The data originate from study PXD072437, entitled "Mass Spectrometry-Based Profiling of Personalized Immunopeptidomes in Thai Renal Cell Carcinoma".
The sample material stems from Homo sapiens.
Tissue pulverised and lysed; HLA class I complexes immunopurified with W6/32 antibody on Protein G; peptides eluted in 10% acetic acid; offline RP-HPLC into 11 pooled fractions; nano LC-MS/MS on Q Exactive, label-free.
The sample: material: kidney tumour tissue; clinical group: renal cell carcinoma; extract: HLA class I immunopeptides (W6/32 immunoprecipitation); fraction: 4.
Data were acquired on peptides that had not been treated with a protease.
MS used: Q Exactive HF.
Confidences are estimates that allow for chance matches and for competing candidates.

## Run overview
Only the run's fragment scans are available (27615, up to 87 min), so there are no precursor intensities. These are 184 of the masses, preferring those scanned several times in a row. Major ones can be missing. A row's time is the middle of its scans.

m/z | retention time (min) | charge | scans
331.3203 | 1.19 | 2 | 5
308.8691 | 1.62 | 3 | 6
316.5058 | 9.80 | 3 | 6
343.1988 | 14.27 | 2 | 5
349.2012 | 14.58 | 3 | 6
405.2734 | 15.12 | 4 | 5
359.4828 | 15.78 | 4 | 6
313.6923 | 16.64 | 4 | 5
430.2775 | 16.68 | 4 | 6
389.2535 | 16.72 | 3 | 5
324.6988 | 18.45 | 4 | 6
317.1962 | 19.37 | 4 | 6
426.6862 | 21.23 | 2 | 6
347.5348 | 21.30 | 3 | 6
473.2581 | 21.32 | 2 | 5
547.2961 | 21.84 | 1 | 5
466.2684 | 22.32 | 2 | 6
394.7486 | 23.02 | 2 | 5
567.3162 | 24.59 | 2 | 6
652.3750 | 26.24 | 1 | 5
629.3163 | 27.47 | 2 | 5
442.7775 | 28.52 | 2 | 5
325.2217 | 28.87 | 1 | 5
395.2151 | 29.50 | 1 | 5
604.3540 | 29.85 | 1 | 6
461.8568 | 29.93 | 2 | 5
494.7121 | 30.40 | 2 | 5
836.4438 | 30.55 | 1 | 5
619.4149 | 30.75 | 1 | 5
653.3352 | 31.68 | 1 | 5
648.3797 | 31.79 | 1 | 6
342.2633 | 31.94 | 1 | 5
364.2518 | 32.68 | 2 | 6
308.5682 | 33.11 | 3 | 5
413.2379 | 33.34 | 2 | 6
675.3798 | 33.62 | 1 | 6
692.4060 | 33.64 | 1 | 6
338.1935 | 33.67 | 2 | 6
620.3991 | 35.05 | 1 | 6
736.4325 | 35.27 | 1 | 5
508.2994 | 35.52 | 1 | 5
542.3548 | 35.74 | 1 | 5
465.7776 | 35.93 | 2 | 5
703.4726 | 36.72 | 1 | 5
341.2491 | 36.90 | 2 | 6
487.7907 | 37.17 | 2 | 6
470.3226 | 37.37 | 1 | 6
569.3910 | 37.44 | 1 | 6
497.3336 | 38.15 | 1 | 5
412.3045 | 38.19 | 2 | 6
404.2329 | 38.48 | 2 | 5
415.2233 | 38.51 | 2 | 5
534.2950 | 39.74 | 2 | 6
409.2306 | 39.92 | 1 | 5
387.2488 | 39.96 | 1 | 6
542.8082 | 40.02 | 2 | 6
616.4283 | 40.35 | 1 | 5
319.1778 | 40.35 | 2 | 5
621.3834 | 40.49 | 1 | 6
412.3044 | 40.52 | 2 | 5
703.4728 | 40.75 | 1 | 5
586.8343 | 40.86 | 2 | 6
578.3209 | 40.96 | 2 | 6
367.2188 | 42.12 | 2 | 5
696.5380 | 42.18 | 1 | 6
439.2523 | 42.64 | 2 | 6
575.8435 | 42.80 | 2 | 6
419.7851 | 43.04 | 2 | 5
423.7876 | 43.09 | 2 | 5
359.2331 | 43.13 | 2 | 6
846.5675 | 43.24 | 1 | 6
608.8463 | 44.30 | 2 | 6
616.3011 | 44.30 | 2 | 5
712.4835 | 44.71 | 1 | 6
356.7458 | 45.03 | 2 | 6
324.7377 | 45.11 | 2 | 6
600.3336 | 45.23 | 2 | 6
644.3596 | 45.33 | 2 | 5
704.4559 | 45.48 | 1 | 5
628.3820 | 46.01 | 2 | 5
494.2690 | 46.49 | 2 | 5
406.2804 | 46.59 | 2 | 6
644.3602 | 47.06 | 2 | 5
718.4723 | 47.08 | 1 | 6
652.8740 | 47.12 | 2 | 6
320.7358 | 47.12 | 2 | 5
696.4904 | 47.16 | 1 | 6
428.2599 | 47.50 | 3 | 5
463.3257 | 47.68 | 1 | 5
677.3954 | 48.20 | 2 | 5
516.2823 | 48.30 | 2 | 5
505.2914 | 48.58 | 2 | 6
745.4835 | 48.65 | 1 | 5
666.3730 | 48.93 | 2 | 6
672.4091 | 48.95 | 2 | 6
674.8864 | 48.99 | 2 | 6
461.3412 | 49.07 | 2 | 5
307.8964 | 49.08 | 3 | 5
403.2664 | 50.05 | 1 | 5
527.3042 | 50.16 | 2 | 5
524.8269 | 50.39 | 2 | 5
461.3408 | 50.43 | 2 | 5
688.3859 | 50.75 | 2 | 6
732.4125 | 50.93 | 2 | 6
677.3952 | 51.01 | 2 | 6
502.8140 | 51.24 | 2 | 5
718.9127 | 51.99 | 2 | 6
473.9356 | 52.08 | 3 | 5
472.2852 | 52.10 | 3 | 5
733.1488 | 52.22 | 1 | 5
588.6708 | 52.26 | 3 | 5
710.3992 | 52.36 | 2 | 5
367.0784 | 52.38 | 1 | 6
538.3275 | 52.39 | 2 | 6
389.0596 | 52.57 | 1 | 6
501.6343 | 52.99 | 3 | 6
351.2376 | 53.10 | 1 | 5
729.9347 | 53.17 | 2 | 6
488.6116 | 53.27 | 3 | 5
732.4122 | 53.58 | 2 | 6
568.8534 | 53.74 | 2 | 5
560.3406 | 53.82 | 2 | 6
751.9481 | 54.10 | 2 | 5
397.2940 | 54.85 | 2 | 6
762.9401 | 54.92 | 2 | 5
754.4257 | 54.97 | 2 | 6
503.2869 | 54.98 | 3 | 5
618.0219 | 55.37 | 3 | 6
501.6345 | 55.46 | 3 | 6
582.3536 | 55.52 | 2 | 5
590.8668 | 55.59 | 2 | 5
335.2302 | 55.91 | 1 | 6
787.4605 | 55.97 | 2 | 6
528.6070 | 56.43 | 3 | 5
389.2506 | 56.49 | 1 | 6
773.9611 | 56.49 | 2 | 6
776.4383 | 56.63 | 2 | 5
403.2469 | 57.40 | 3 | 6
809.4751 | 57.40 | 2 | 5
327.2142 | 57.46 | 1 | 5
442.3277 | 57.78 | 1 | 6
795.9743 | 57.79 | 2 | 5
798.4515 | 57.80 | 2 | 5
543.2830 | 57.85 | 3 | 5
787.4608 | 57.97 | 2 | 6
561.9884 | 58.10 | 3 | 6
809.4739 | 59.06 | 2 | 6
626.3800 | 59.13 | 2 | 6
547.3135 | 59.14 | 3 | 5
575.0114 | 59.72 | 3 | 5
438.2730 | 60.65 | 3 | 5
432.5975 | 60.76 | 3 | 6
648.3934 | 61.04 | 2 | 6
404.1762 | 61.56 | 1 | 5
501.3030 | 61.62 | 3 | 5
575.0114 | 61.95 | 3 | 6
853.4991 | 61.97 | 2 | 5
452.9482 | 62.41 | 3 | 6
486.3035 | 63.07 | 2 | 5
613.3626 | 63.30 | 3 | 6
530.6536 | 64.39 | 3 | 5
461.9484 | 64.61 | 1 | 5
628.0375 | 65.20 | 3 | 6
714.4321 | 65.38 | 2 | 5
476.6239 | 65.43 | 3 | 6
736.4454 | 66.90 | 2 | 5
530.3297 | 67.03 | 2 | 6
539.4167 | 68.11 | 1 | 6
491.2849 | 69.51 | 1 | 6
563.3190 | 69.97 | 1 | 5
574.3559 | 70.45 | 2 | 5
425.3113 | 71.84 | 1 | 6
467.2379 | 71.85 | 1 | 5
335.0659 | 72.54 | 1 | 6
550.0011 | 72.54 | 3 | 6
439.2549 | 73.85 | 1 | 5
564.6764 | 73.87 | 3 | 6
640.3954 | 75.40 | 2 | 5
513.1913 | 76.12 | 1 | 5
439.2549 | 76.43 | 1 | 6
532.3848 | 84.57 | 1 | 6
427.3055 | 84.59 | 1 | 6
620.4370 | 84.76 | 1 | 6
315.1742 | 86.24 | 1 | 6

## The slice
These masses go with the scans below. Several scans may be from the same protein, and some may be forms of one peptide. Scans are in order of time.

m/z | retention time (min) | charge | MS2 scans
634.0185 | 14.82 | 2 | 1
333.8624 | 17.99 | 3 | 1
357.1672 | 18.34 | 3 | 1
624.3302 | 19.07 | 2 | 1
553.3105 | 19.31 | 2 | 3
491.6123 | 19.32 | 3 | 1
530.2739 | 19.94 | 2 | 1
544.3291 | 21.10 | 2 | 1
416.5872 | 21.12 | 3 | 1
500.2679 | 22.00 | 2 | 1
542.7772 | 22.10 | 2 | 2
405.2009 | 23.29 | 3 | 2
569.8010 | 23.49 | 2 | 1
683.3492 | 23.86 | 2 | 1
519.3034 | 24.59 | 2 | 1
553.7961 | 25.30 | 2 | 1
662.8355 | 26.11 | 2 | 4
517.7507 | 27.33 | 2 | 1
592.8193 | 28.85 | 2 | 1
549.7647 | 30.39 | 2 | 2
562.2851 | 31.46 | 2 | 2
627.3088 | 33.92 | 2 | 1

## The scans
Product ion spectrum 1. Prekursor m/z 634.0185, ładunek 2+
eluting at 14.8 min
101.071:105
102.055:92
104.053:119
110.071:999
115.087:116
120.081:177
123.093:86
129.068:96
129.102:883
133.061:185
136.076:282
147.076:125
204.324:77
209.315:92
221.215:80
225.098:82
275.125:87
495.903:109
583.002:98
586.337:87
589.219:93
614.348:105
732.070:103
Proposed sequence: unidentified

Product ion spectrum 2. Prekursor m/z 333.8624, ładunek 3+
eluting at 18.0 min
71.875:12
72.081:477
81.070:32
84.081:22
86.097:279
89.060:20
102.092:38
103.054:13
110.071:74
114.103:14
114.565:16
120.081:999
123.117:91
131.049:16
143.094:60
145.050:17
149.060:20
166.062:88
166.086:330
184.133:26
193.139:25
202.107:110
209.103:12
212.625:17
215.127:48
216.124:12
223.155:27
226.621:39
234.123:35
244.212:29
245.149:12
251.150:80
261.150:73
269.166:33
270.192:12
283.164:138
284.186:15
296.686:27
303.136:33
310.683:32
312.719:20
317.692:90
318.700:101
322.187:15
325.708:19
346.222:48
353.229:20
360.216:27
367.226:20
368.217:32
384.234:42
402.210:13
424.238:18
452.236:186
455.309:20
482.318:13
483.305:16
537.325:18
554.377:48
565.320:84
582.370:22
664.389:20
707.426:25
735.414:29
Proposed sequence: SRAHLVAVF
Certainty: very high
What each peak is:
71.875:12 <none>
72.081:477 <V immonium>
81.070:32 <none>
84.081:22 <none>
86.097:279 <L/I immonium>
89.060:20 <none>
102.092:38 <none>
103.054:13 <none>
110.071:74 <H immonium>
114.103:14 <none>
114.565:16 <none>
120.081:999 <F immonium>
123.117:91 <none>
131.049:16 <none>
143.094:60 <none>
145.050:17 <none>
149.060:20 <none>
166.062:88 <none>
166.086:330 <y1>
184.133:26 <none>
193.139:25 <none>
202.107:110 <none>
209.103:12 <int AH>
212.625:17 <none>
215.127:48 <none>
216.124:12 <none>
223.155:27 <int HL-CO>
226.621:39 <b4^2>
234.123:35 <none>
244.212:29 <none>
245.149:12 <none>
251.150:80 <int HL>
261.150:73 <none>
269.166:33 <none>
270.192:12 <none>
283.164:138 <b5^2>
284.186:15 <none>
296.686:27 <none>
303.136:33 <none>
310.683:32 <none>
312.719:20 <none>
317.692:90 <none>
318.700:101 <none>
322.187:15 <int AHL>
325.708:19 <none>
346.222:48 <none>
353.229:20 <none>
360.216:27 <none>
367.226:20 <none>
368.217:32 <b7^2>
384.234:42 <none>
402.210:13 <none>
424.238:18 <none>
452.236:186 <b4>
455.309:20 <none>
482.318:13 <none>
483.305:16 <none>
537.325:18 <a5>
554.377:48 <none>
565.320:84 <b5>
582.370:22 <none>
664.389:20 <b6>
707.426:25 <none>
735.414:29 <none>

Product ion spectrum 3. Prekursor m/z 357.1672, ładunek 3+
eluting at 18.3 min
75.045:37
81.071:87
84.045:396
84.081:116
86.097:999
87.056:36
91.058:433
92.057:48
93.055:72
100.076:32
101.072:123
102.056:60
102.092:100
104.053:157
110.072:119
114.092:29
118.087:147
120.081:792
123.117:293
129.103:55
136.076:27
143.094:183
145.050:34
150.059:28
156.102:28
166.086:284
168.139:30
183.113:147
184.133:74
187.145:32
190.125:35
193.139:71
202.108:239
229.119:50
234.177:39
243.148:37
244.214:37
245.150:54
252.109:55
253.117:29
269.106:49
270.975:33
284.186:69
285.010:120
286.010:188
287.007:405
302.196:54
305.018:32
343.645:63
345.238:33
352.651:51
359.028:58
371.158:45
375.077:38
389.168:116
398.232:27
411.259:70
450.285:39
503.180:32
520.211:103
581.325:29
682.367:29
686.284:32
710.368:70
Proposed sequence: NHHMPSISF
Certainty: very high
What each peak is:
75.045:37 <none>
81.071:87 <none>
84.045:396 <none>
84.081:116 <none>
86.097:999 <L/I immonium>
87.056:36 <a1>
91.058:433 <none>
92.057:48 <none>
93.055:72 <none>
100.076:32 <none>
101.072:123 <none>
102.056:60 <none>
102.092:100 <none>
104.053:157 <M immonium>
110.072:119 <H immonium>
114.092:29 <none>
118.087:147 <none>
120.081:792 <F immonium>
123.117:293 <none>
129.103:55 <none>
136.076:27 <none>
143.094:183 <none>
145.050:34 <none>
150.059:28 <none>
156.102:28 <none>
166.086:284 <y1>
168.139:30 <none>
183.113:147 <none>
184.133:74 <none>
187.145:32 <none>
190.125:35 <none>
193.139:71 <none>
202.108:239 <none>
229.119:50 <none>
234.177:39 <none>
243.148:37 <none>
244.214:37 <none>
245.150:54 <none>
252.109:55 <b2>
253.117:29 <y2>
269.106:49 <none>
270.975:33 <none>
284.186:69 <none>
285.010:120 <none>
286.010:188 <none>
287.007:405 <none>
302.196:54 <none>
305.018:32 <none>
343.645:63 <b6-H2O^2>
345.238:33 <none>
352.651:51 <b6^2>
359.028:58 <none>
371.158:45 <b3-H2O>
375.077:38 <none>
389.168:116 <b3>
398.232:27 <none>
411.259:70 <none>
450.285:39 <none>
503.180:32 <b4-NH3>
520.211:103 <b4>
581.325:29 <none>
682.367:29 <none>
686.284:32 <b6-H2O>
710.368:70 <none>

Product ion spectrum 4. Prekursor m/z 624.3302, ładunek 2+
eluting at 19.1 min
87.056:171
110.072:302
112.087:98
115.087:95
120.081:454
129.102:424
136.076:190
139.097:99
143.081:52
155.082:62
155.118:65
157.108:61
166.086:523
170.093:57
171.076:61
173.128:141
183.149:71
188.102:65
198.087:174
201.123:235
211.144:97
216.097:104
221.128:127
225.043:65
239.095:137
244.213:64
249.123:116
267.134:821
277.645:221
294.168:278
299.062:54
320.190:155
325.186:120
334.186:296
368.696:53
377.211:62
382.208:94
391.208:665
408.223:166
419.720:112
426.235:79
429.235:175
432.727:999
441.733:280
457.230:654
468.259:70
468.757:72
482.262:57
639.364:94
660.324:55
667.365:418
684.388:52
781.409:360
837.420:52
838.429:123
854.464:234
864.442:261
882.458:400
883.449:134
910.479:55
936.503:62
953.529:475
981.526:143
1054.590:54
Proposed sequence: RHYPLNTVTF
Certainty: very high
What each peak is:
87.056:171 <N immonium>
110.072:302 <H immonium>
112.087:98 <R-NH3 immonium>
115.087:95 <none>
120.081:454 <F immonium>
129.102:424 <none>
136.076:190 <Y immonium>
139.097:99 <none>
143.081:52 <none>
155.082:62 <none>
155.118:65 <none>
157.108:61 <none>
166.086:523 <y1>
170.093:57 <none>
171.076:61 <none>
173.128:141 <int TV-CO>
183.149:71 <int PL-CO>
188.102:65 <int NT-CO>
198.087:174 <int NT-H2O>
201.123:235 <int TV>
211.144:97 <int PL>
216.097:104 <int NT>
221.128:127 <none>
225.043:65 <none>
239.095:137 <none>
244.213:64 <none>
249.123:116 <y2-H2O>
267.134:821 <y2>
277.645:221 <none>
294.168:278 <b2>
299.062:54 <none>
320.190:155 <none>
325.186:120 <int PLN>
334.186:296 <b5^2>
368.696:53 <none>
377.211:62 <none>
382.208:94 <none>
391.208:665 <b6^2>
408.223:166 <none>
419.720:112 <none>
426.235:79 <int PLNT>
429.235:175 <a3>
432.727:999 <b7-H2O^2>
441.733:280 <b7^2>
457.230:654 <b3>
468.259:70 <none>
468.757:72 <none>
482.262:57 <b8-H2O^2>
639.364:94 <none>
660.324:55 <none>
667.365:418 <b5>
684.388:52 <none>
781.409:360 <b6>
837.420:52 <none>
838.429:123 <none>
854.464:234 <a7>
864.442:261 <b7-H2O>
882.458:400 <b7>
883.449:134 <none>
910.479:55 <none>
936.503:62 <none>
953.529:475 <a8>
981.526:143 <b8>
1054.590:54 <none>

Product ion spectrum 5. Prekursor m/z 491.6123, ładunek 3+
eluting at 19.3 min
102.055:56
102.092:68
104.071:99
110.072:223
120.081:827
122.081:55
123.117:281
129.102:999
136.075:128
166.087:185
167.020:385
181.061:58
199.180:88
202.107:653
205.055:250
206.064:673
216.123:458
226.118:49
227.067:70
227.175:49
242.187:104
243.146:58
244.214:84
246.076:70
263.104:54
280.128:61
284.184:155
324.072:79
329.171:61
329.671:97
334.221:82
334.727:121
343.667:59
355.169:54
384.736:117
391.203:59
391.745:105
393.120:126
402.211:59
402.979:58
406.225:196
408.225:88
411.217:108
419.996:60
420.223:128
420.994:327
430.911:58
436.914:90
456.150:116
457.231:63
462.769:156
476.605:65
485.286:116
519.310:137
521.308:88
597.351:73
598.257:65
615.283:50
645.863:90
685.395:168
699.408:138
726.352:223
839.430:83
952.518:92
Proposed sequence: (-17.03)-QDNTRKIIIKNF
Certainty: very high
What each peak is:
102.055:56 <none>
102.092:68 <none>
104.071:99 <none>
110.072:223 <none>
120.081:827 <F immonium>
122.081:55 <none>
123.117:281 <none>
129.102:999 <none>
136.075:128 <none>
166.087:185 <y1>
167.020:385 <none>
181.061:58 <none>
199.180:88 <none>
202.107:653 <none>
205.055:250 <none>
206.064:673 <none>
216.123:458 <none>
226.118:49 <none>
227.067:70 <b2>
227.175:49 <none>
242.187:104 <none>
243.146:58 <none>
244.214:84 <none>
246.076:70 <none>
263.104:54 <y2-NH3>
280.128:61 <y2>
284.184:155 <none>
324.072:79 <none>
329.171:61 <none>
329.671:97 <none>
334.221:82 <none>
334.727:121 <none>
343.667:59 <none>
355.169:54 <b6-NH3^2>
384.736:117 <none>
391.203:59 <y3-NH3>
391.745:105 <none>
393.120:126 <none>
402.211:59 <none>
402.979:58 <none>
406.225:196 <none>
408.225:88 <y3>
411.217:108 <b7-H2O^2>
419.996:60 <none>
420.223:128 <b7^2>
420.994:327 <none>
430.911:58 <none>
436.914:90 <none>
456.150:116 <none>
457.231:63 <none>
462.769:156 <none>
476.605:65 <none>
485.286:116 <none>
519.310:137 <none>
521.308:88 <y4>
597.351:73 <b10^2>
598.257:65 <b5>
615.283:50 <none>
645.863:90 <b11-NH3^2>
685.395:168 <none>
699.408:138 <none>
726.352:223 <b6>
839.430:83 <b7>
952.518:92 <b8>

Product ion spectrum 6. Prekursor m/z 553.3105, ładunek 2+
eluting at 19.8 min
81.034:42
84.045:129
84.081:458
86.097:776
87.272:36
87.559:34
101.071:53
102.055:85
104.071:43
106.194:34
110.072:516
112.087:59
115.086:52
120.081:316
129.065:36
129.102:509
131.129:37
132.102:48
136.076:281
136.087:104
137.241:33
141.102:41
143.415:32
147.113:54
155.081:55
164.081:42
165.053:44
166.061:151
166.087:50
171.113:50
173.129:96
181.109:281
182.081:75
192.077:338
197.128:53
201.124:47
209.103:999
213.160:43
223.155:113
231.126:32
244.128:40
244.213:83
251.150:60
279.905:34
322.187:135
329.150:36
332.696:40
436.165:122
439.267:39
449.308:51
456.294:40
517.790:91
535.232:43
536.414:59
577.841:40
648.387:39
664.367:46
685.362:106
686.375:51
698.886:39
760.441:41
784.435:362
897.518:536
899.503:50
Proposed sequence: AHIVSRLFY
Certainty: very high
What each peak is:
81.034:42 <none>
84.045:129 <none>
84.081:458 <none>
86.097:776 <L/I immonium>
87.272:36 <none>
87.559:34 <none>
101.071:53 <none>
102.055:85 <none>
104.071:43 <none>
106.194:34 <none>
110.072:516 <H immonium>
112.087:59 <R-NH3 immonium>
115.086:52 <none>
120.081:316 <F immonium>
129.065:36 <none>
129.102:509 <none>
131.129:37 <none>
132.102:48 <none>
136.076:281 <Y immonium>
136.087:104 <none>
137.241:33 <none>
141.102:41 <none>
143.415:32 <none>
147.113:54 <none>
155.081:55 <none>
164.081:42 <none>
165.053:44 <none>
166.061:151 <none>
166.087:50 <none>
171.113:50 <none>
173.129:96 <none>
181.109:281 <a2>
182.081:75 <y1>
192.077:338 <none>
197.128:53 <none>
201.124:47 <none>
209.103:999 <b2>
213.160:43 <int IV>
223.155:113 <int HI-CO>
231.126:32 <none>
244.128:40 <none>
244.213:83 <none>
251.150:60 <int HI>
279.905:34 <none>
322.187:135 <b3>
329.150:36 <y2>
332.696:40 <b6^2>
436.165:122 <none>
439.267:39 <none>
449.308:51 <none>
456.294:40 <int IVSR>
517.790:91 <y8^2>
535.232:43 <none>
536.414:59 <none>
577.841:40 <none>
648.387:39 <none>
664.367:46 <none>
685.362:106 <y5>
686.375:51 <none>
698.886:39 <none>
760.441:41 <b7-NH3>
784.435:362 <y6>
897.518:536 <y7>
899.503:50 <none>

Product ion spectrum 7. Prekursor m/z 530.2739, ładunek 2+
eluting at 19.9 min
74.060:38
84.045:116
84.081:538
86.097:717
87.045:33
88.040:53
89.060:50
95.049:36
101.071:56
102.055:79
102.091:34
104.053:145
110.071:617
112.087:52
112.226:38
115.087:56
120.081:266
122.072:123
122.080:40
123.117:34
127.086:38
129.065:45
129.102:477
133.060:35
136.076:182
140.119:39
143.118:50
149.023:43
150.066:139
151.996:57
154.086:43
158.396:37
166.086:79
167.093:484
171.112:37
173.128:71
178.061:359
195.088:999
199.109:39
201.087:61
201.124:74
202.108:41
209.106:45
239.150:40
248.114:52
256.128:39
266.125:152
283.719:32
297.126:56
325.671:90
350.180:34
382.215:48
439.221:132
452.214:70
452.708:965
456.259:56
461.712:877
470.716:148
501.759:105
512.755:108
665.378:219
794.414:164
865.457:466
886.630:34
Proposed sequence: GHAEVRIMF
Certainty: very high
What each peak is:
74.060:38 <none>
84.045:116 <E-H2O immonium>
84.081:538 <none>
86.097:717 <L/I immonium>
87.045:33 <none>
88.040:53 <none>
89.060:50 <none>
95.049:36 <none>
101.071:56 <none>
102.055:79 <E immonium>
102.091:34 <none>
104.053:145 <M immonium>
110.071:617 <H immonium>
112.087:52 <R-NH3 immonium>
112.226:38 <none>
115.087:56 <none>
120.081:266 <F immonium>
122.072:123 <none>
122.080:40 <none>
123.117:34 <none>
127.086:38 <none>
129.065:45 <none>
129.102:477 <none>
133.060:35 <none>
136.076:182 <none>
140.119:39 <none>
143.118:50 <none>
149.023:43 <none>
150.066:139 <none>
151.996:57 <none>
154.086:43 <none>
158.396:37 <none>
166.086:79 <y1>
167.093:484 <a2>
171.112:37 <none>
173.128:71 <none>
178.061:359 <none>
195.088:999 <b2>
199.109:39 <none>
201.087:61 <int AE>
201.124:74 <none>
202.108:41 <none>
209.106:45 <none>
239.150:40 <none>
248.114:52 <b3-H2O>
256.128:39 <none>
266.125:152 <b3>
283.719:32 <none>
297.126:56 <y2>
325.671:90 <b6^2>
350.180:34 <none>
382.215:48 <b7^2>
439.221:132 <b8-NH3^2>
452.214:70 <none>
452.708:965 <none>
456.259:56 <int AEVR>
461.712:877 <none>
470.716:148 <none>
501.759:105 <y8^2>
512.755:108 <none>
665.378:219 <y5>
794.414:164 <y6>
865.457:466 <y7>
886.630:34 <none>

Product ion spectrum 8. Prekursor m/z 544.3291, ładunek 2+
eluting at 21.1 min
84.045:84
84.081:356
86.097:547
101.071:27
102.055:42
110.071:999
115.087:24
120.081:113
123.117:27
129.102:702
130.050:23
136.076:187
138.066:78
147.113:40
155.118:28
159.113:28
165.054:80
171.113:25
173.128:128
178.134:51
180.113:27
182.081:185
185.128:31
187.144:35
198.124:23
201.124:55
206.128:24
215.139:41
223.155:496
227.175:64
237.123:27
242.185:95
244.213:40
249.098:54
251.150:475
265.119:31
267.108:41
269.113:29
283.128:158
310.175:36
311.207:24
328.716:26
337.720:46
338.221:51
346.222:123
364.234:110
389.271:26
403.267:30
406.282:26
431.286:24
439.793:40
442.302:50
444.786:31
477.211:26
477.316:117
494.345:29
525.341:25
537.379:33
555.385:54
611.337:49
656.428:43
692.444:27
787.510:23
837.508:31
Proposed sequence: HLLLKSLTY
Certainty: very high
What each peak is:
84.045:84 <none>
84.081:356 <K-NH3 immonium>
86.097:547 <L/I immonium>
101.071:27 <none>
102.055:42 <none>
110.071:999 <H immonium>
115.087:24 <none>
120.081:113 <none>
123.117:27 <none>
129.102:702 <none>
130.050:23 <none>
136.076:187 <Y immonium>
138.066:78 <none>
147.113:40 <none>
155.118:28 <none>
159.113:28 <none>
165.054:80 <none>
171.113:25 <none>
173.128:128 <int SL-CO>
178.134:51 <none>
180.113:27 <none>
182.081:185 <y1>
185.128:31 <none>
187.144:35 <int LT-CO>
198.124:23 <none>
201.124:55 <int SL>
206.128:24 <none>
215.139:41 <int LT>
223.155:496 <a2>
227.175:64 <int LL>
237.123:27 <none>
242.185:95 <int LK>
244.213:40 <none>
249.098:54 <none>
251.150:475 <b2>
265.119:31 <y2-H2O>
267.108:41 <none>
269.113:29 <none>
283.128:158 <y2>
310.175:36 <none>
311.207:24 <none>
328.716:26 <none>
337.720:46 <b6-H2O^2>
338.221:51 <none>
346.222:123 <b3-H2O>
364.234:110 <b3>
389.271:26 <none>
403.267:30 <b7^2>
406.282:26 <none>
431.286:24 <none>
439.793:40 <none>
442.302:50 <int LLKS>
444.786:31 <b8-H2O^2>
477.211:26 <none>
477.316:117 <b4>
494.345:29 <none>
525.341:25 <none>
537.379:33 <none>
555.385:54 <none>
611.337:49 <y5>
656.428:43 <none>
692.444:27 <b6>
787.510:23 <b7-H2O>
837.508:31 <y7>

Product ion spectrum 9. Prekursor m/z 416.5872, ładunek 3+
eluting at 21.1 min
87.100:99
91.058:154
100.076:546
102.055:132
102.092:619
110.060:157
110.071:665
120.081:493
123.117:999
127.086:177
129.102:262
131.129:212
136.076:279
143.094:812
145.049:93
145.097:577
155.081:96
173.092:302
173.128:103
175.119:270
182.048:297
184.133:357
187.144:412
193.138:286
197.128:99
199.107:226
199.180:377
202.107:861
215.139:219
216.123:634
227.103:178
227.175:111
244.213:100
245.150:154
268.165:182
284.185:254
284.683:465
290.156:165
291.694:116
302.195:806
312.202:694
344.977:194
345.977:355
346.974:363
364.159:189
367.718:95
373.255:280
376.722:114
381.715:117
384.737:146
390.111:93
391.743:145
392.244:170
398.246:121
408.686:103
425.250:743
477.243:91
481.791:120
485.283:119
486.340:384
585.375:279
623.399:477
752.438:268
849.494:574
Proposed sequence: ATLLPEHIVVR
Certainty: very high
What each peak is:
87.100:99 <none>
91.058:154 <none>
100.076:546 <none>
102.055:132 <E immonium>
102.092:619 <none>
110.060:157 <none>
110.071:665 <H immonium>
120.081:493 <none>
123.117:999 <none>
127.086:177 <none>
129.102:262 <none>
131.129:212 <none>
136.076:279 <none>
143.094:812 <none>
145.049:93 <none>
145.097:577 <a2>
155.081:96 <b2-H2O>
173.092:302 <b2>
173.128:103 <none>
175.119:270 <y1>
182.048:297 <none>
184.133:357 <none>
187.144:412 <none>
193.138:286 <none>
197.128:99 <none>
199.107:226 <none>
199.180:377 <none>
202.107:861 <none>
215.139:219 <none>
216.123:634 <none>
227.103:178 <none>
227.175:111 <none>
244.213:100 <none>
245.150:154 <none>
268.165:182 <b3-H2O>
284.185:254 <none>
284.683:465 <none>
290.156:165 <none>
291.694:116 <none>
302.195:806 <none>
312.202:694 <y5^2>
344.977:194 <none>
345.977:355 <none>
346.974:363 <none>
364.159:189 <int PEH>
367.718:95 <y6-H2O^2>
373.255:280 <y3>
376.722:114 <y6^2>
381.715:117 <b7^2>
384.737:146 <none>
390.111:93 <none>
391.743:145 <none>
392.244:170 <none>
398.246:121 <none>
408.686:103 <none>
425.250:743 <y7^2>
477.243:91 <int LPEH>
481.791:120 <y8^2>
485.283:119 <none>
486.340:384 <y4>
585.375:279 <none>
623.399:477 <y5>
752.438:268 <y6>
849.494:574 <y7>

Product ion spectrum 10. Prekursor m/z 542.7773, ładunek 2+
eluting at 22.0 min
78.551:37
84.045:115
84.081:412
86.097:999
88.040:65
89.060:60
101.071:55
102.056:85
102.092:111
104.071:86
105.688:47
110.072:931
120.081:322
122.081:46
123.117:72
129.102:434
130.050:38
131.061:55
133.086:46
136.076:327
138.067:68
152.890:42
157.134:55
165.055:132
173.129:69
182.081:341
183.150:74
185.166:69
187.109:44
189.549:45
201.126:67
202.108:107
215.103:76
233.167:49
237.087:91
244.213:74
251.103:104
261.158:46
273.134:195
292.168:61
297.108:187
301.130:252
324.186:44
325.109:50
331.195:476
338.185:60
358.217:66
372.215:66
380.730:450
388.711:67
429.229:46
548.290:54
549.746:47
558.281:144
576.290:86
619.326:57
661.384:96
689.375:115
Proposed sequence: HYKFIVDY
Certainty: very high
What each peak is:
78.551:37 <none>
84.045:115 <none>
84.081:412 <K-NH3 immonium>
86.097:999 <L/I immonium>
88.040:65 <D immonium>
89.060:60 <none>
101.071:55 <none>
102.056:85 <none>
102.092:111 <none>
104.071:86 <none>
105.688:47 <none>
110.072:931 <H immonium>
120.081:322 <F immonium>
122.081:46 <none>
123.117:72 <none>
129.102:434 <none>
130.050:38 <none>
131.061:55 <none>
133.086:46 <none>
136.076:327 <Y immonium>
138.067:68 <none>
152.890:42 <none>
157.134:55 <none>
165.055:132 <none>
173.129:69 <none>
182.081:341 <y1>
183.150:74 <none>
185.166:69 <none>
187.109:44 <int VD-CO>
189.549:45 <none>
201.126:67 <none>
202.108:107 <none>
215.103:76 <int VD>
233.167:49 <int FI-CO>
237.087:91 <none>
244.213:74 <none>
251.103:104 <none>
261.158:46 <int FI>
273.134:195 <a2>
292.168:61 <int YK>
297.108:187 <y2>
301.130:252 <b2>
324.186:44 <none>
325.109:50 <none>
331.195:476 <none>
338.185:60 <none>
358.217:66 <none>
372.215:66 <none>
380.730:450 <none>
388.711:67 <none>
429.229:46 <b3>
548.290:54 <none>
549.746:47 <none>
558.281:144 <b4-H2O>
576.290:86 <b4>
619.326:57 <none>
661.384:96 <a5>
689.375:115 <b5>

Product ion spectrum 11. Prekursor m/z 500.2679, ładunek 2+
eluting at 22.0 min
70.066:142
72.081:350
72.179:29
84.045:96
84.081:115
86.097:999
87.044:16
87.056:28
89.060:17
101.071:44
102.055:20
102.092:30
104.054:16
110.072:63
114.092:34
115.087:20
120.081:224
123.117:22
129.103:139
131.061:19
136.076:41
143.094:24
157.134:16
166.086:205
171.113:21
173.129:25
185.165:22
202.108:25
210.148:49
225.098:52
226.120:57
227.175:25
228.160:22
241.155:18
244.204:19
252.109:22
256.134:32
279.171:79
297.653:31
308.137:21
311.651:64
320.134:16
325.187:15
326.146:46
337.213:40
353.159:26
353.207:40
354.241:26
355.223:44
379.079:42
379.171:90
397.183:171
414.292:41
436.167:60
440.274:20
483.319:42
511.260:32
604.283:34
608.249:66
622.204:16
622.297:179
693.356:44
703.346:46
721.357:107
Proposed sequence: SHTAPQVLF
Certainty: very high
What each peak is:
70.066:142 <P immonium>
72.081:350 <V immonium>
72.179:29 <none>
84.045:96 <Q-NH3 immonium>
84.081:115 <none>
86.097:999 <L/I immonium>
87.044:16 <none>
87.056:28 <none>
89.060:17 <none>
101.071:44 <Q immonium>
102.055:20 <none>
102.092:30 <none>
104.054:16 <none>
110.072:63 <H immonium>
114.092:34 <none>
115.087:20 <none>
120.081:224 <F immonium>
123.117:22 <none>
129.103:139 <none>
131.061:19 <none>
136.076:41 <none>
143.094:24 <none>
157.134:16 <none>
166.086:205 <y1>
171.113:21 <none>
173.129:25 <none>
185.165:22 <none>
202.108:25 <none>
210.148:49 <none>
225.098:52 <b2>
226.120:57 <int PQ>
227.175:25 <none>
228.160:22 <none>
241.155:18 <none>
244.204:19 <none>
252.109:22 <none>
256.134:32 <none>
279.171:79 <y2>
297.653:31 <none>
308.137:21 <b3-H2O>
311.651:64 <b6^2>
320.134:16 <none>
325.187:15 <int PQV>
326.146:46 <b3>
337.213:40 <none>
353.159:26 <none>
353.207:40 <none>
354.241:26 <none>
355.223:44 <none>
379.079:42 <none>
379.171:90 <b4-H2O>
397.183:171 <b4>
414.292:41 <none>
436.167:60 <none>
440.274:20 <none>
483.319:42 <none>
511.260:32 <none>
604.283:34 <b6-H2O>
608.249:66 <none>
622.204:16 <none>
622.297:179 <b6>
693.356:44 <none>
703.346:46 <b7-H2O>
721.357:107 <b7>

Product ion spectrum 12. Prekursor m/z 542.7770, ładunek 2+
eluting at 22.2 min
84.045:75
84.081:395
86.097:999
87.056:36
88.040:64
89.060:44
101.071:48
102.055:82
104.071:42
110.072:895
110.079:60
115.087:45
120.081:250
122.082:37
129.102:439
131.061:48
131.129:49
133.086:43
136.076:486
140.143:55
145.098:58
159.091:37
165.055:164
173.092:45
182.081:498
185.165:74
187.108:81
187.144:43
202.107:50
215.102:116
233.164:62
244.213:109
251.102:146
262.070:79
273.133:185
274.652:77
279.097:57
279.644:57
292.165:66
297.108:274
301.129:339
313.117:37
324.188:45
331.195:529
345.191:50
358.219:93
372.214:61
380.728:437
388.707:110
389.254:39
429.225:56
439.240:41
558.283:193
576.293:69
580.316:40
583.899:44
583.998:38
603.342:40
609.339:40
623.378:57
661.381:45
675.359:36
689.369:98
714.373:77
The same precursor as scan 10 and at about the same time. Recurring here: that scan's b2, b3, b4, b5, y1 and y2.
Proposed sequence: HYKFIVDY
Certainty: very high
What each peak is:
84.045:75 <none>
84.081:395 <K-NH3 immonium>
86.097:999 <L/I immonium>
87.056:36 <none>
88.040:64 <D immonium>
89.060:44 <none>
101.071:48 <none>
102.055:82 <none>
104.071:42 <none>
110.072:895 <H immonium>
110.079:60 <none>
115.087:45 <none>
120.081:250 <F immonium>
122.082:37 <none>
129.102:439 <none>
131.061:48 <none>
131.129:49 <none>
133.086:43 <none>
136.076:486 <Y immonium>
140.143:55 <none>
145.098:58 <none>
159.091:37 <none>
165.055:164 <none>
173.092:45 <none>
182.081:498 <y1>
185.165:74 <none>
187.108:81 <int VD-CO>
187.144:43 <none>
202.107:50 <none>
215.102:116 <int VD>
233.164:62 <none>
244.213:109 <none>
251.102:146 <none>
262.070:79 <none>
273.133:185 <a2>
274.652:77 <none>
279.097:57 <y2-H2O>
279.644:57 <b4-H2O^2>
292.165:66 <int YK>
297.108:274 <y2>
301.129:339 <b2>
313.117:37 <none>
324.188:45 <none>
331.195:529 <none>
345.191:50 <b5^2>
358.219:93 <none>
372.214:61 <none>
380.728:437 <none>
388.707:110 <none>
389.254:39 <int KFI>
429.225:56 <b3>
439.240:41 <none>
558.283:193 <b4-H2O>
576.293:69 <b4>
580.316:40 <none>
583.899:44 <none>
583.998:38 <none>
603.342:40 <none>
609.339:40 <none>
623.378:57 <none>
661.381:45 <a5>
675.359:36 <none>
689.369:98 <b5>
714.373:77 <none>

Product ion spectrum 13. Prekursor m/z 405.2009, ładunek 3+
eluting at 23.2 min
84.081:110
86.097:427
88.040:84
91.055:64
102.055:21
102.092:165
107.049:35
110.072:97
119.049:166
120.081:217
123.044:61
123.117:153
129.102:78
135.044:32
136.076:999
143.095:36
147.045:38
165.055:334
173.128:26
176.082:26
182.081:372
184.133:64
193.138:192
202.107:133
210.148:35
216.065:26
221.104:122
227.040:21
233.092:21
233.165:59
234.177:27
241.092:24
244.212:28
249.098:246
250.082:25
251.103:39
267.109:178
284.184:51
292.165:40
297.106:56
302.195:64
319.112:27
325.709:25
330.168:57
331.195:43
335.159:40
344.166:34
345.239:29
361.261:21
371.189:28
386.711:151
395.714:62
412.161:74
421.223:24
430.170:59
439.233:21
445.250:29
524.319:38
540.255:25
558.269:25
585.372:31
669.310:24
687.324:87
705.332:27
Relative to scan 10, this peptide measures about 129.04 Da heavier. The peaks in common include scan 10's y1 and y2. Shifted by that mass: that scan's b2 to 430.170 (b3 here), b3 to 558.269 (b4 here), b4 to 705.332 (b5 here).
Proposed sequence: EHYKFIVDY
Certainty: very high
What each peak is:
84.081:110 <K-NH3 immonium>
86.097:427 <L/I immonium>
88.040:84 <D immonium>
91.055:64 <none>
102.055:21 <a1>
102.092:165 <none>
107.049:35 <none>
110.072:97 <H immonium>
119.049:166 <none>
120.081:217 <F immonium>
123.044:61 <none>
123.117:153 <none>
129.102:78 <none>
135.044:32 <none>
136.076:999 <Y immonium>
143.095:36 <none>
147.045:38 <none>
165.055:334 <none>
173.128:26 <none>
176.082:26 <none>
182.081:372 <y1>
184.133:64 <none>
193.138:192 <none>
202.107:133 <none>
210.148:35 <none>
216.065:26 <none>
221.104:122 <none>
227.040:21 <none>
233.092:21 <none>
233.165:59 <none>
234.177:27 <none>
241.092:24 <none>
244.212:28 <none>
249.098:246 <b2-H2O>
250.082:25 <none>
251.103:39 <none>
267.109:178 <b2>
284.184:51 <none>
292.165:40 <int YK>
297.106:56 <y2>
302.195:64 <none>
319.112:27 <none>
325.709:25 <none>
330.168:57 <none>
331.195:43 <none>
335.159:40 <none>
344.166:34 <b5-H2O^2>
345.239:29 <none>
361.261:21 <none>
371.189:28 <none>
386.711:151 <none>
395.714:62 <none>
412.161:74 <b3-H2O>
421.223:24 <none>
430.170:59 <b3>
439.233:21 <int YKF>
445.250:29 <none>
524.319:38 <none>
540.255:25 <b4-H2O>
558.269:25 <b4>
585.372:31 <none>
669.310:24 <none>
687.324:87 <b5-H2O>
705.332:27 <b5>

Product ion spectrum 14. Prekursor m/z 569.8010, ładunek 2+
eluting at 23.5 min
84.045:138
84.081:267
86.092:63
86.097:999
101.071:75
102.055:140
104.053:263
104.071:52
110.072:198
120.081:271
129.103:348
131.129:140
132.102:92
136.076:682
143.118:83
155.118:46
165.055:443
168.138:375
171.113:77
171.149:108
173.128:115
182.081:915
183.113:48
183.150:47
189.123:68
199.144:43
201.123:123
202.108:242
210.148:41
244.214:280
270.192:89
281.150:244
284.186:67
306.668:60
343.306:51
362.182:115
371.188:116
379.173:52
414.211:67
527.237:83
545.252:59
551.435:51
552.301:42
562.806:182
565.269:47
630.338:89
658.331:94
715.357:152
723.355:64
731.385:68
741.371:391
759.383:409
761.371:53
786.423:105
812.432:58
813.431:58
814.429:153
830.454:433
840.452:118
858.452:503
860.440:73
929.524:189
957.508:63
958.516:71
Proposed sequence: EQRMITVVY
Certainty: very high
What each peak is:
84.045:138 <E-H2O immonium>
84.081:267 <none>
86.092:63 <none>
86.097:999 <L/I immonium>
101.071:75 <Q immonium>
102.055:140 <a1>
104.053:263 <M immonium>
104.071:52 <none>
110.072:198 <none>
120.081:271 <none>
129.103:348 <none>
131.129:140 <none>
132.102:92 <none>
136.076:682 <Y immonium>
143.118:83 <none>
155.118:46 <none>
165.055:443 <none>
168.138:375 <none>
171.113:77 <none>
171.149:108 <int VV-CO>
173.128:115 <int TV-CO>
182.081:915 <y1>
183.113:48 <int TV-H2O>
183.150:47 <none>
189.123:68 <none>
199.144:43 <int VV>
201.123:123 <int TV>
202.108:242 <none>
210.148:41 <none>
244.214:280 <none>
270.192:89 <none>
281.150:244 <y2>
284.186:67 <none>
306.668:60 <none>
343.306:51 <none>
362.182:115 <none>
371.188:116 <b6-H2O^2>
379.173:52 <none>
414.211:67 <b3>
527.237:83 <b4-H2O>
545.252:59 <b4>
551.435:51 <none>
552.301:42 <none>
562.806:182 <none>
565.269:47 <none>
630.338:89 <a5>
658.331:94 <b5>
715.357:152 <none>
723.355:64 <none>
731.385:68 <a6>
741.371:391 <b6-H2O>
759.383:409 <b6>
761.371:53 <none>
786.423:105 <none>
812.432:58 <none>
813.431:58 <none>
814.429:153 <none>
830.454:433 <a7>
840.452:118 <none>
858.452:503 <b7>
860.440:73 <none>
929.524:189 <none>
957.508:63 <none>
958.516:71 <none>

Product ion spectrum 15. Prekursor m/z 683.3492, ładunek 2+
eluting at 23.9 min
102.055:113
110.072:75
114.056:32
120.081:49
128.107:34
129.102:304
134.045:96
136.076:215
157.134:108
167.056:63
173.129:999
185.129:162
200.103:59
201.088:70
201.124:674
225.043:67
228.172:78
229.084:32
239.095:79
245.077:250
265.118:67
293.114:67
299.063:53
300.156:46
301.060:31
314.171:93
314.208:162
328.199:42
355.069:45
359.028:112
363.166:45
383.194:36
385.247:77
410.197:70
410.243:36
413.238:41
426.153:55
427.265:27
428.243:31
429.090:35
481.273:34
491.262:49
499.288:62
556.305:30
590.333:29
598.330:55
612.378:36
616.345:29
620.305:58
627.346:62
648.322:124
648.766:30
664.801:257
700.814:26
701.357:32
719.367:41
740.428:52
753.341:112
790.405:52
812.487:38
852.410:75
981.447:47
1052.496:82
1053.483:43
Proposed sequence: SIIAEVKAQYED
Certainty: very high
What each peak is:
102.055:113 <E immonium>
110.072:75 <none>
114.056:32 <none>
120.081:49 <none>
128.107:34 <none>
129.102:304 <none>
134.045:96 <y1>
136.076:215 <Y immonium>
157.134:108 <int IA-CO>
167.056:63 <none>
173.129:999 <a2>
185.129:162 <int IA>
200.103:59 <int AQ>
201.088:70 <int AE>
201.124:674 <b2>
225.043:67 <none>
228.172:78 <int VK>
229.084:32 <none>
239.095:79 <none>
245.077:250 <y2-H2O>
265.118:67 <int YE-CO>
293.114:67 <int YE>
299.063:53 <none>
300.156:46 <int AEV>
301.060:31 <none>
314.171:93 <int IAE>
314.208:162 <b3>
328.199:42 <int KAQ>
355.069:45 <none>
359.028:112 <none>
363.166:45 <int AQY>
383.194:36 <none>
385.247:77 <b4>
410.197:70 <none>
410.243:36 <none>
413.238:41 <int IAEV>
426.153:55 <y3>
427.265:27 <int VKAQ>
428.243:31 <none>
429.090:35 <none>
481.273:34 <none>
491.262:49 <int KAQY>
499.288:62 <none>
556.305:30 <none>
590.333:29 <none>
598.330:55 <none>
612.378:36 <none>
616.345:29 <none>
620.305:58 <none>
627.346:62 <none>
648.322:124 <none>
648.766:30 <none>
664.801:257 <none>
700.814:26 <none>
701.357:32 <none>
719.367:41 <none>
740.428:52 <none>
753.341:112 <y6>
790.405:52 <none>
812.487:38 <b8>
852.410:75 <y7>
981.447:47 <y8>
1052.496:82 <y9>
1053.483:43 <none>

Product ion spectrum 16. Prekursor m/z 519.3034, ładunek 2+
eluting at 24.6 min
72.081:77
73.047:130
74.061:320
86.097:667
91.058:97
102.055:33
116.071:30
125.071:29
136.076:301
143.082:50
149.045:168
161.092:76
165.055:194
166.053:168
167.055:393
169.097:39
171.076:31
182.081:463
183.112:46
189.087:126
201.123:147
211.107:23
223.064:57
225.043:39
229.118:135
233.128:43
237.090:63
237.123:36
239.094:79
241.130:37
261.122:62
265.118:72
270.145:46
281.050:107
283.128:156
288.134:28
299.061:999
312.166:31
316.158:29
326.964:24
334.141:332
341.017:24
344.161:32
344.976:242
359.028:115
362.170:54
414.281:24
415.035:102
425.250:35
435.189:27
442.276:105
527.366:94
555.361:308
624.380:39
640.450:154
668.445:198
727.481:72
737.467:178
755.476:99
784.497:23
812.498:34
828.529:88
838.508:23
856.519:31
Proposed sequence: TRALLLSTY
Certainty: very high
What each peak is:
72.081:77 <none>
73.047:130 <none>
74.061:320 <a1>
86.097:667 <L/I immonium>
91.058:97 <none>
102.055:33 <none>
116.071:30 <none>
125.071:29 <none>
136.076:301 <Y immonium>
143.082:50 <none>
149.045:168 <none>
161.092:76 <none>
165.055:194 <none>
166.053:168 <none>
167.055:393 <none>
169.097:39 <none>
171.076:31 <none>
182.081:463 <y1>
183.112:46 <none>
189.087:126 <none>
201.123:147 <none>
211.107:23 <none>
223.064:57 <none>
225.043:39 <none>
229.118:135 <none>
233.128:43 <none>
237.090:63 <none>
237.123:36 <none>
239.094:79 <none>
241.130:37 <b2-NH3>
261.122:62 <none>
265.118:72 <y2-H2O>
270.145:46 <none>
281.050:107 <none>
283.128:156 <y2>
288.134:28 <none>
299.061:999 <none>
312.166:31 <b3-NH3>
316.158:29 <none>
326.964:24 <none>
334.141:332 <none>
341.017:24 <none>
344.161:32 <none>
344.976:242 <none>
359.028:115 <none>
362.170:54 <none>
414.281:24 <a4>
415.035:102 <none>
425.250:35 <b4-NH3>
435.189:27 <none>
442.276:105 <b4>
527.366:94 <a5>
555.361:308 <b5>
624.380:39 <none>
640.450:154 <a6>
668.445:198 <b6>
727.481:72 <a7>
737.467:178 <b7-H2O>
755.476:99 <b7>
784.497:23 <none>
812.498:34 <none>
828.529:88 <a8>
838.508:23 <b8-H2O>
856.519:31 <b8>

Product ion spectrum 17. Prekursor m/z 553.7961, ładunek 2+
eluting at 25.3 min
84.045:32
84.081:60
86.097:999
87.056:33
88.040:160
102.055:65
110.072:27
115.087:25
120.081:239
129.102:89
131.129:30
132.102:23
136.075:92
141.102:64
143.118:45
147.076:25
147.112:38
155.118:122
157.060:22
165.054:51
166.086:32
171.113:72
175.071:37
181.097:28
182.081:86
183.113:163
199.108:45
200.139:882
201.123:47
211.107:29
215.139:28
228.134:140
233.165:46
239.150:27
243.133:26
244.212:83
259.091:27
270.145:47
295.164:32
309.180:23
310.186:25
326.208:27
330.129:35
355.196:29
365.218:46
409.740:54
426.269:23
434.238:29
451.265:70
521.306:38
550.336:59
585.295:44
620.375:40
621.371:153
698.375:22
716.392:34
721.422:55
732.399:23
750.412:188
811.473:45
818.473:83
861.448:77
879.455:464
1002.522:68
Proposed sequence: NIEEAVRLY
Certainty: very high
What each peak is:
84.045:32 <E-H2O immonium>
84.081:60 <none>
86.097:999 <L/I immonium>
87.056:33 <a1>
88.040:160 <none>
102.055:65 <E immonium>
110.072:27 <none>
115.087:25 <none>
120.081:239 <none>
129.102:89 <none>
131.129:30 <none>
132.102:23 <none>
136.075:92 <Y immonium>
141.102:64 <none>
143.118:45 <int AV-CO>
147.076:25 <none>
147.112:38 <none>
155.118:122 <none>
157.060:22 <none>
165.054:51 <none>
166.086:32 <none>
171.113:72 <int AV>
175.071:37 <none>
181.097:28 <none>
182.081:86 <y1>
183.113:163 <none>
199.108:45 <none>
200.139:882 <a2>
201.123:47 <none>
211.107:29 <b2-NH3>
215.139:28 <int IE-CO>
228.134:140 <b2>
233.165:46 <none>
239.150:27 <none>
243.133:26 <int IE>
244.212:83 <none>
259.091:27 <int EE>
270.145:47 <none>
295.164:32 <y2>
309.180:23 <none>
310.186:25 <none>
326.208:27 <none>
330.129:35 <int EEA>
355.196:29 <none>
365.218:46 <none>
409.740:54 <none>
426.269:23 <none>
434.238:29 <y3-NH3>
451.265:70 <y3>
521.306:38 <none>
550.336:59 <y4>
585.295:44 <none>
620.375:40 <none>
621.371:153 <y5>
698.375:22 <none>
716.392:34 <none>
721.422:55 <none>
732.399:23 <y6-H2O>
750.412:188 <y6>
811.473:45 <none>
818.473:83 <none>
861.448:77 <y7-H2O>
879.455:464 <y7>
1002.522:68 <none>

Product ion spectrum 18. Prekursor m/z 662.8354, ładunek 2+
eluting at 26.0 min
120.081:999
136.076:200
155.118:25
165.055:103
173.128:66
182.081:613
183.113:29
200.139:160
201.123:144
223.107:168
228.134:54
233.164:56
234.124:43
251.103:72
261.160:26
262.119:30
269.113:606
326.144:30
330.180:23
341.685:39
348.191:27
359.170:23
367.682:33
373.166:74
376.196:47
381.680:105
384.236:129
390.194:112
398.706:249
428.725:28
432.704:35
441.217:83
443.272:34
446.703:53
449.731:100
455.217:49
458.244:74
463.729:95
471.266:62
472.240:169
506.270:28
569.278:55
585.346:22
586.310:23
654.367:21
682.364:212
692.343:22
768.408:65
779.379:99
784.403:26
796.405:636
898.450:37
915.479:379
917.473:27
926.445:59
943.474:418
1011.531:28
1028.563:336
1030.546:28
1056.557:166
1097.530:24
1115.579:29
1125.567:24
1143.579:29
Proposed sequence: NLRSPNNFLSY
Certainty: very high
What each peak is:
120.081:999 <F immonium>
136.076:200 <Y immonium>
155.118:25 <none>
165.055:103 <none>
173.128:66 <int LS-CO>
182.081:613 <y1>
183.113:29 <int LS-H2O>
200.139:160 <a2>
201.123:144 <int LS>
223.107:168 <none>
228.134:54 <b2>
233.164:56 <int FL-CO>
234.124:43 <int NF-CO>
251.103:72 <y2-H2O>
261.160:26 <int FL>
262.119:30 <int NF>
269.113:606 <y2>
326.144:30 <int PNN>
330.180:23 <int FLS-H2O>
341.685:39 <b6^2>
348.191:27 <int FLS>
359.170:23 <none>
367.682:33 <none>
373.166:74 <none>
376.196:47 <none>
381.680:105 <none>
384.236:129 <b3>
390.194:112 <b7-NH3^2>
398.706:249 <b7^2>
428.725:28 <none>
432.704:35 <none>
441.217:83 <none>
443.272:34 <a4>
446.703:53 <none>
449.731:100 <none>
455.217:49 <none>
458.244:74 <none>
463.729:95 <b8-NH3^2>
471.266:62 <b4>
472.240:169 <b8^2>
506.270:28 <none>
569.278:55 <none>
585.346:22 <none>
586.310:23 <none>
654.367:21 <a6>
682.364:212 <b6>
692.343:22 <none>
768.408:65 <a7>
779.379:99 <b7-NH3>
784.403:26 <none>
796.405:636 <b7>
898.450:37 <none>
915.479:379 <a8>
917.473:27 <none>
926.445:59 <b8-NH3>
943.474:418 <b8>
1011.531:28 <none>
1028.563:336 <a9>
1030.546:28 <none>
1056.557:166 <b9>
1097.530:24 <y9>
1115.579:29 <none>
1125.567:24 <none>
1143.579:29 <b10>

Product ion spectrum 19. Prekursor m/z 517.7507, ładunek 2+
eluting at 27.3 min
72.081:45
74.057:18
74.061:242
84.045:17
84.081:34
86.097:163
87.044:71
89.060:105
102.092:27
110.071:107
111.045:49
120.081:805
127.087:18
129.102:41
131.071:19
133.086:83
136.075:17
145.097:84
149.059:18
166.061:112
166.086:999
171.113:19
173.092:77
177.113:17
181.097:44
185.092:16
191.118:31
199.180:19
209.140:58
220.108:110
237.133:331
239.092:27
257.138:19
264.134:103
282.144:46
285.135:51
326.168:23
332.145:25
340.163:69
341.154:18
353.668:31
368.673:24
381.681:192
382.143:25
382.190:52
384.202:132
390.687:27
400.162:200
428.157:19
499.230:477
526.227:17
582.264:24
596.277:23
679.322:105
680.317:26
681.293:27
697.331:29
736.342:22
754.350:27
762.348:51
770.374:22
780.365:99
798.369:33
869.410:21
Proposed sequence: VHFDPTTAF
Certainty: very high
What each peak is:
72.081:45 <V immonium>
74.057:18 <none>
74.061:242 <T immonium>
84.045:17 <none>
84.081:34 <none>
86.097:163 <none>
87.044:71 <none>
89.060:105 <none>
102.092:27 <none>
110.071:107 <H immonium>
111.045:49 <none>
120.081:805 <F immonium>
127.087:18 <none>
129.102:41 <none>
131.071:19 <none>
133.086:83 <none>
136.075:17 <none>
145.097:84 <int TA-CO>
149.059:18 <none>
166.061:112 <none>
166.086:999 <y1>
171.113:19 <none>
173.092:77 <int TA>
177.113:17 <none>
181.097:44 <none>
185.092:16 <none>
191.118:31 <none>
199.180:19 <none>
209.140:58 <a2>
220.108:110 <none>
237.133:331 <b2>
239.092:27 <none>
257.138:19 <int HF-CO>
264.134:103 <none>
282.144:46 <none>
285.135:51 <int HF>
326.168:23 <none>
332.145:25 <none>
340.163:69 <b6-H2O^2>
341.154:18 <none>
353.668:31 <none>
368.673:24 <none>
381.681:192 <none>
382.143:25 <none>
382.190:52 <none>
384.202:132 <b3>
390.687:27 <b7-H2O^2>
400.162:200 <int HFD>
428.157:19 <none>
499.230:477 <b4>
526.227:17 <none>
582.264:24 <none>
596.277:23 <b5>
679.322:105 <b6-H2O>
680.317:26 <none>
681.293:27 <none>
697.331:29 <b6>
736.342:22 <none>
754.350:27 <none>
762.348:51 <none>
770.374:22 <none>
780.365:99 <b7-H2O>
798.369:33 <b7>
869.410:21 <b8>

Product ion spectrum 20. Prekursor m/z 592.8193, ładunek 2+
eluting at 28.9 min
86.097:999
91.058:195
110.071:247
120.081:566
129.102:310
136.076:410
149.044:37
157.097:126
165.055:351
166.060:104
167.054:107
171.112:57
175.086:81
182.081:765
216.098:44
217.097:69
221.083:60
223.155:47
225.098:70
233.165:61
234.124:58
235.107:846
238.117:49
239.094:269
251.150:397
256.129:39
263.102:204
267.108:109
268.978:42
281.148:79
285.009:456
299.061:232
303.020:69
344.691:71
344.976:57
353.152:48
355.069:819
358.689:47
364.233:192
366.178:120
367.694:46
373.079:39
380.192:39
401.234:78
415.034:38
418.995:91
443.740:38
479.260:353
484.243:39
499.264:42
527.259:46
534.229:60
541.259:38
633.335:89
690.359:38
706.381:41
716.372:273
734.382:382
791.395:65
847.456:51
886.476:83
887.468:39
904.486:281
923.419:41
Proposed sequence: IHIDPGTIGVY
Certainty: very high
What each peak is:
86.097:999 <L/I immonium>
91.058:195 <none>
110.071:247 <H immonium>
120.081:566 <none>
129.102:310 <int GV-CO>
136.076:410 <Y immonium>
149.044:37 <none>
157.097:126 <int GV>
165.055:351 <none>
166.060:104 <none>
167.054:107 <none>
171.112:57 <int IG>
175.086:81 <none>
182.081:765 <y1>
216.098:44 <none>
217.097:69 <none>
221.083:60 <none>
223.155:47 <a2>
225.098:70 <none>
233.165:61 <none>
234.124:58 <none>
235.107:846 <none>
238.117:49 <int PGT-H2O>
239.094:269 <none>
251.150:397 <b2>
256.129:39 <int PGT>
263.102:204 <none>
267.108:109 <none>
268.978:42 <none>
281.148:79 <y2>
285.009:456 <none>
299.061:232 <none>
303.020:69 <none>
344.691:71 <none>
344.976:57 <none>
353.152:48 <none>
355.069:819 <none>
358.689:47 <b7-H2O^2>
364.233:192 <b3>
366.178:120 <int HID>
367.694:46 <b7^2>
373.079:39 <none>
380.192:39 <none>
401.234:78 <none>
415.034:38 <none>
418.995:91 <none>
443.740:38 <b9-H2O^2>
479.260:353 <b4>
484.243:39 <none>
499.264:42 <none>
527.259:46 <none>
534.229:60 <none>
541.259:38 <none>
633.335:89 <b6>
690.359:38 <none>
706.381:41 <y7>
716.372:273 <b7-H2O>
734.382:382 <b7>
791.395:65 <none>
847.456:51 <none>
886.476:83 <b9-H2O>
887.468:39 <none>
904.486:281 <b9>
923.419:41 <none>

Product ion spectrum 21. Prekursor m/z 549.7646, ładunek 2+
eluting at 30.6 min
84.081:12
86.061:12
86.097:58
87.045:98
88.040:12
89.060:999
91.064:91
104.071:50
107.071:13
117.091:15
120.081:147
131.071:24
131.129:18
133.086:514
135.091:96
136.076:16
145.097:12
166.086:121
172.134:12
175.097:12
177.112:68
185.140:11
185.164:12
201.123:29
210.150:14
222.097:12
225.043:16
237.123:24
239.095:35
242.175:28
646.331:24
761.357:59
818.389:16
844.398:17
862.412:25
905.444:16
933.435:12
Proposed sequence: DIRNFDTAF
Certainty: very high
What each peak is:
84.081:12 <none>
86.061:12 <none>
86.097:58 <L/I immonium>
87.045:98 <none>
88.040:12 <a1>
89.060:999 <none>
91.064:91 <none>
104.071:50 <none>
107.071:13 <none>
117.091:15 <none>
120.081:147 <F immonium>
131.071:24 <none>
131.129:18 <none>
133.086:514 <none>
135.091:96 <none>
136.076:16 <none>
145.097:12 <none>
166.086:121 <y1>
172.134:12 <none>
175.097:12 <none>
177.112:68 <none>
185.140:11 <none>
185.164:12 <none>
201.123:29 <a2>
210.150:14 <none>
222.097:12 <none>
225.043:16 <none>
237.123:24 <y2>
239.095:35 <none>
242.175:28 <none>
646.331:24 <b5>
761.357:59 <b6>
818.389:16 <none>
844.398:17 <b7-H2O>
862.412:25 <b7>
905.444:16 <a8>
933.435:12 <b8>

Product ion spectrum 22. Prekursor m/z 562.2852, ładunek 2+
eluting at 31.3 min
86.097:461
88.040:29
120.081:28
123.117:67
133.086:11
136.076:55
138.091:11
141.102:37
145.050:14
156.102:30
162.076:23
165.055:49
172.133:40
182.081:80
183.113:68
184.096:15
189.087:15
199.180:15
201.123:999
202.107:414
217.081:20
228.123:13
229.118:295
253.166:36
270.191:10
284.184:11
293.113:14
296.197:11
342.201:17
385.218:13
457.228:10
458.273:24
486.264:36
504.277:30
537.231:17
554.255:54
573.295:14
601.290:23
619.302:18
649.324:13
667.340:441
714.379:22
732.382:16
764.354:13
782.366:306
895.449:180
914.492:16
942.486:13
Proposed sequence: DLLDIRSEY
Certainty: very high
What each peak is:
86.097:461 <L/I immonium>
88.040:29 <a1>
120.081:28 <none>
123.117:67 <none>
133.086:11 <none>
136.076:55 <Y immonium>
138.091:11 <none>
141.102:37 <none>
145.050:14 <none>
156.102:30 <none>
162.076:23 <none>
165.055:49 <none>
172.133:40 <none>
182.081:80 <y1>
183.113:68 <none>
184.096:15 <none>
189.087:15 <int SE-CO>
199.180:15 <none>
201.123:999 <a2>
202.107:414 <none>
217.081:20 <int SE>
228.123:13 <none>
229.118:295 <b2>
253.166:36 <none>
270.191:10 <int IR>
284.184:11 <none>
293.113:14 <y2-H2O>
296.197:11 <none>
342.201:17 <b3>
385.218:13 <int DIR>
457.228:10 <b4>
458.273:24 <none>
486.264:36 <int IRSE>
504.277:30 <none>
537.231:17 <y4-NH3>
554.255:54 <y4>
573.295:14 <none>
601.290:23 <none>
619.302:18 <none>
649.324:13 <y5-H2O>
667.340:441 <y5>
714.379:22 <none>
732.382:16 <none>
764.354:13 <y6-H2O>
782.366:306 <y6>
895.449:180 <y7>
914.492:16 <a8>
942.486:13 <b8>

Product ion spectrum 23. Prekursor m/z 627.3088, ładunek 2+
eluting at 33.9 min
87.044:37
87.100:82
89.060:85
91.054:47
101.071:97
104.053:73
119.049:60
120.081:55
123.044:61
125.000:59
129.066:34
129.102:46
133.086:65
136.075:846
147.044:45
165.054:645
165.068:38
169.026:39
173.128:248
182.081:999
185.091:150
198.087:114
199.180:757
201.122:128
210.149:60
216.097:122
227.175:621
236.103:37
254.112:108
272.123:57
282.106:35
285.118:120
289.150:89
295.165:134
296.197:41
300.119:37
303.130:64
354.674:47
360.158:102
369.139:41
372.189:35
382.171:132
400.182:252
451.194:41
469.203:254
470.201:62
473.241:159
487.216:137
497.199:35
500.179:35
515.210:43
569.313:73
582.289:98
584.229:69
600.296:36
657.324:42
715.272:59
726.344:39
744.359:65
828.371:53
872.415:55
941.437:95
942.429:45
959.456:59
Proposed sequence: ILMDPSSQSLY
Certainty: very high
What each peak is:
87.044:37 <none>
87.100:82 <none>
89.060:85 <none>
91.054:47 <none>
101.071:97 <Q immonium>
104.053:73 <M immonium>
119.049:60 <none>
120.081:55 <none>
123.044:61 <none>
125.000:59 <none>
129.066:34 <none>
129.102:46 <none>
133.086:65 <none>
136.075:846 <Y immonium>
147.044:45 <none>
165.054:645 <none>
165.068:38 <none>
169.026:39 <none>
173.128:248 <int SL-CO>
182.081:999 <y1>
185.091:150 <int PS>
198.087:114 <int SQ-H2O>
199.180:757 <a2>
201.122:128 <int SL>
210.149:60 <none>
216.097:122 <int SQ>
227.175:621 <b2>
236.103:37 <none>
254.112:108 <int PSS-H2O>
272.123:57 <int PSS>
282.106:35 <int DPS-H2O>
285.118:120 <int SSQ-H2O>
289.150:89 <none>
295.165:134 <y2>
296.197:41 <none>
300.119:37 <int DPS>
303.130:64 <int SSQ>
354.674:47 <none>
360.158:102 <int LMD>
369.139:41 <none>
372.189:35 <none>
382.171:132 <none>
400.182:252 <int PSSQ>
451.194:41 <none>
469.203:254 <none>
470.201:62 <none>
473.241:159 <b4>
487.216:137 <int PSSQS>
497.199:35 <none>
500.179:35 <none>
515.210:43 <none>
569.313:73 <none>
582.289:98 <none>
584.229:69 <none>
600.296:36 <int PSSQSL>
657.324:42 <b6>
715.272:59 <none>
726.344:39 <b7-H2O>
744.359:65 <b7>
828.371:53 <none>
872.415:55 <b8>
941.437:95 <b9-H2O>
942.429:45 <b9-NH3>
959.456:59 <b9>

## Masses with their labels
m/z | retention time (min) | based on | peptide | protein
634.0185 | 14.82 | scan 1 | no label | -
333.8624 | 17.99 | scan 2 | SRAHLVAVF | ANXA11
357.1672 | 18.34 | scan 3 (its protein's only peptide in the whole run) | NHHMPSISF | SHC2 (rests on one peptide)
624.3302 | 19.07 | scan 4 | RHYPLNTVTF | TNS1
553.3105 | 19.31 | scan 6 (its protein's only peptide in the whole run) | AHIVSRLFY | P2RY8 (rests on one peptide)
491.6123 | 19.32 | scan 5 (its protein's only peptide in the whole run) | (-17.03)-QDNTRKIIIKNF | PIP (rests on one peptide)
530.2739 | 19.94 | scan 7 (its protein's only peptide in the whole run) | GHAEVRIMF | MMS19 (rests on one peptide)
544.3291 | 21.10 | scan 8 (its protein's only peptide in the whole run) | HLLLKSLTY | SLC25A46 (rests on one peptide)
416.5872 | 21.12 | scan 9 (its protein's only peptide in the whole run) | ATLLPEHIVVR | PARVG (rests on one peptide)
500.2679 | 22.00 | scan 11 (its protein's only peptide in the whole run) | SHTAPQVLF | ARPC2 (rests on one peptide)
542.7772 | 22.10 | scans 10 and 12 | HYKFIVDY | KIFBP
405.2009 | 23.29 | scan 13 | EHYKFIVDY | KIFBP
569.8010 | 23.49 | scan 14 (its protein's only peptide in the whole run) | EQRMITVVY | PLCB1 (rests on one peptide)
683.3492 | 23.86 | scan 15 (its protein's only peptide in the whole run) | SIIAEVKAQYED | KRT1 (or a close relative), a contaminant (rests on one peptide)
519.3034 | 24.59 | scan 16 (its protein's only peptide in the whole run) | TRALLLSTY | AP2A1 (or a close relative) (rests on one peptide)
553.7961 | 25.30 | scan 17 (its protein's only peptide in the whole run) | NIEEAVRLY | OGT (rests on one peptide)
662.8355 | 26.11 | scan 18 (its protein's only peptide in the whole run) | NLRSPNNFLSY | CCND1 (rests on one peptide)
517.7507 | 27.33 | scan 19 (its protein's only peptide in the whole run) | VHFDPTTAF | AGRN (rests on one peptide)
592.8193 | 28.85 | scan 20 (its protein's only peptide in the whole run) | IHIDPGTIGVY | PKHD1 (rests on one peptide)
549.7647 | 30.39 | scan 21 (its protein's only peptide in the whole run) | DIRNFDTAF | SGK3 (rests on one peptide)
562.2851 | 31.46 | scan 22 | DLLDIRSEY | ANXA11
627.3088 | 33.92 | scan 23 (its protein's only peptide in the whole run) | ILMDPSSQSLY | MYO15B (rests on one peptide)

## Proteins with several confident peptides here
- Scans 2 and 22: 2 peptides of Annexin A11 (ANXA11, P50995). These scans cover residues 387-395 and 465-473 of its 505 residues.
- Scans 10, 12 and 13: 2 peptides of KIF-binding protein (KIFBP, Q96EK5). These scans cover residues 574-582 of its 621 residues.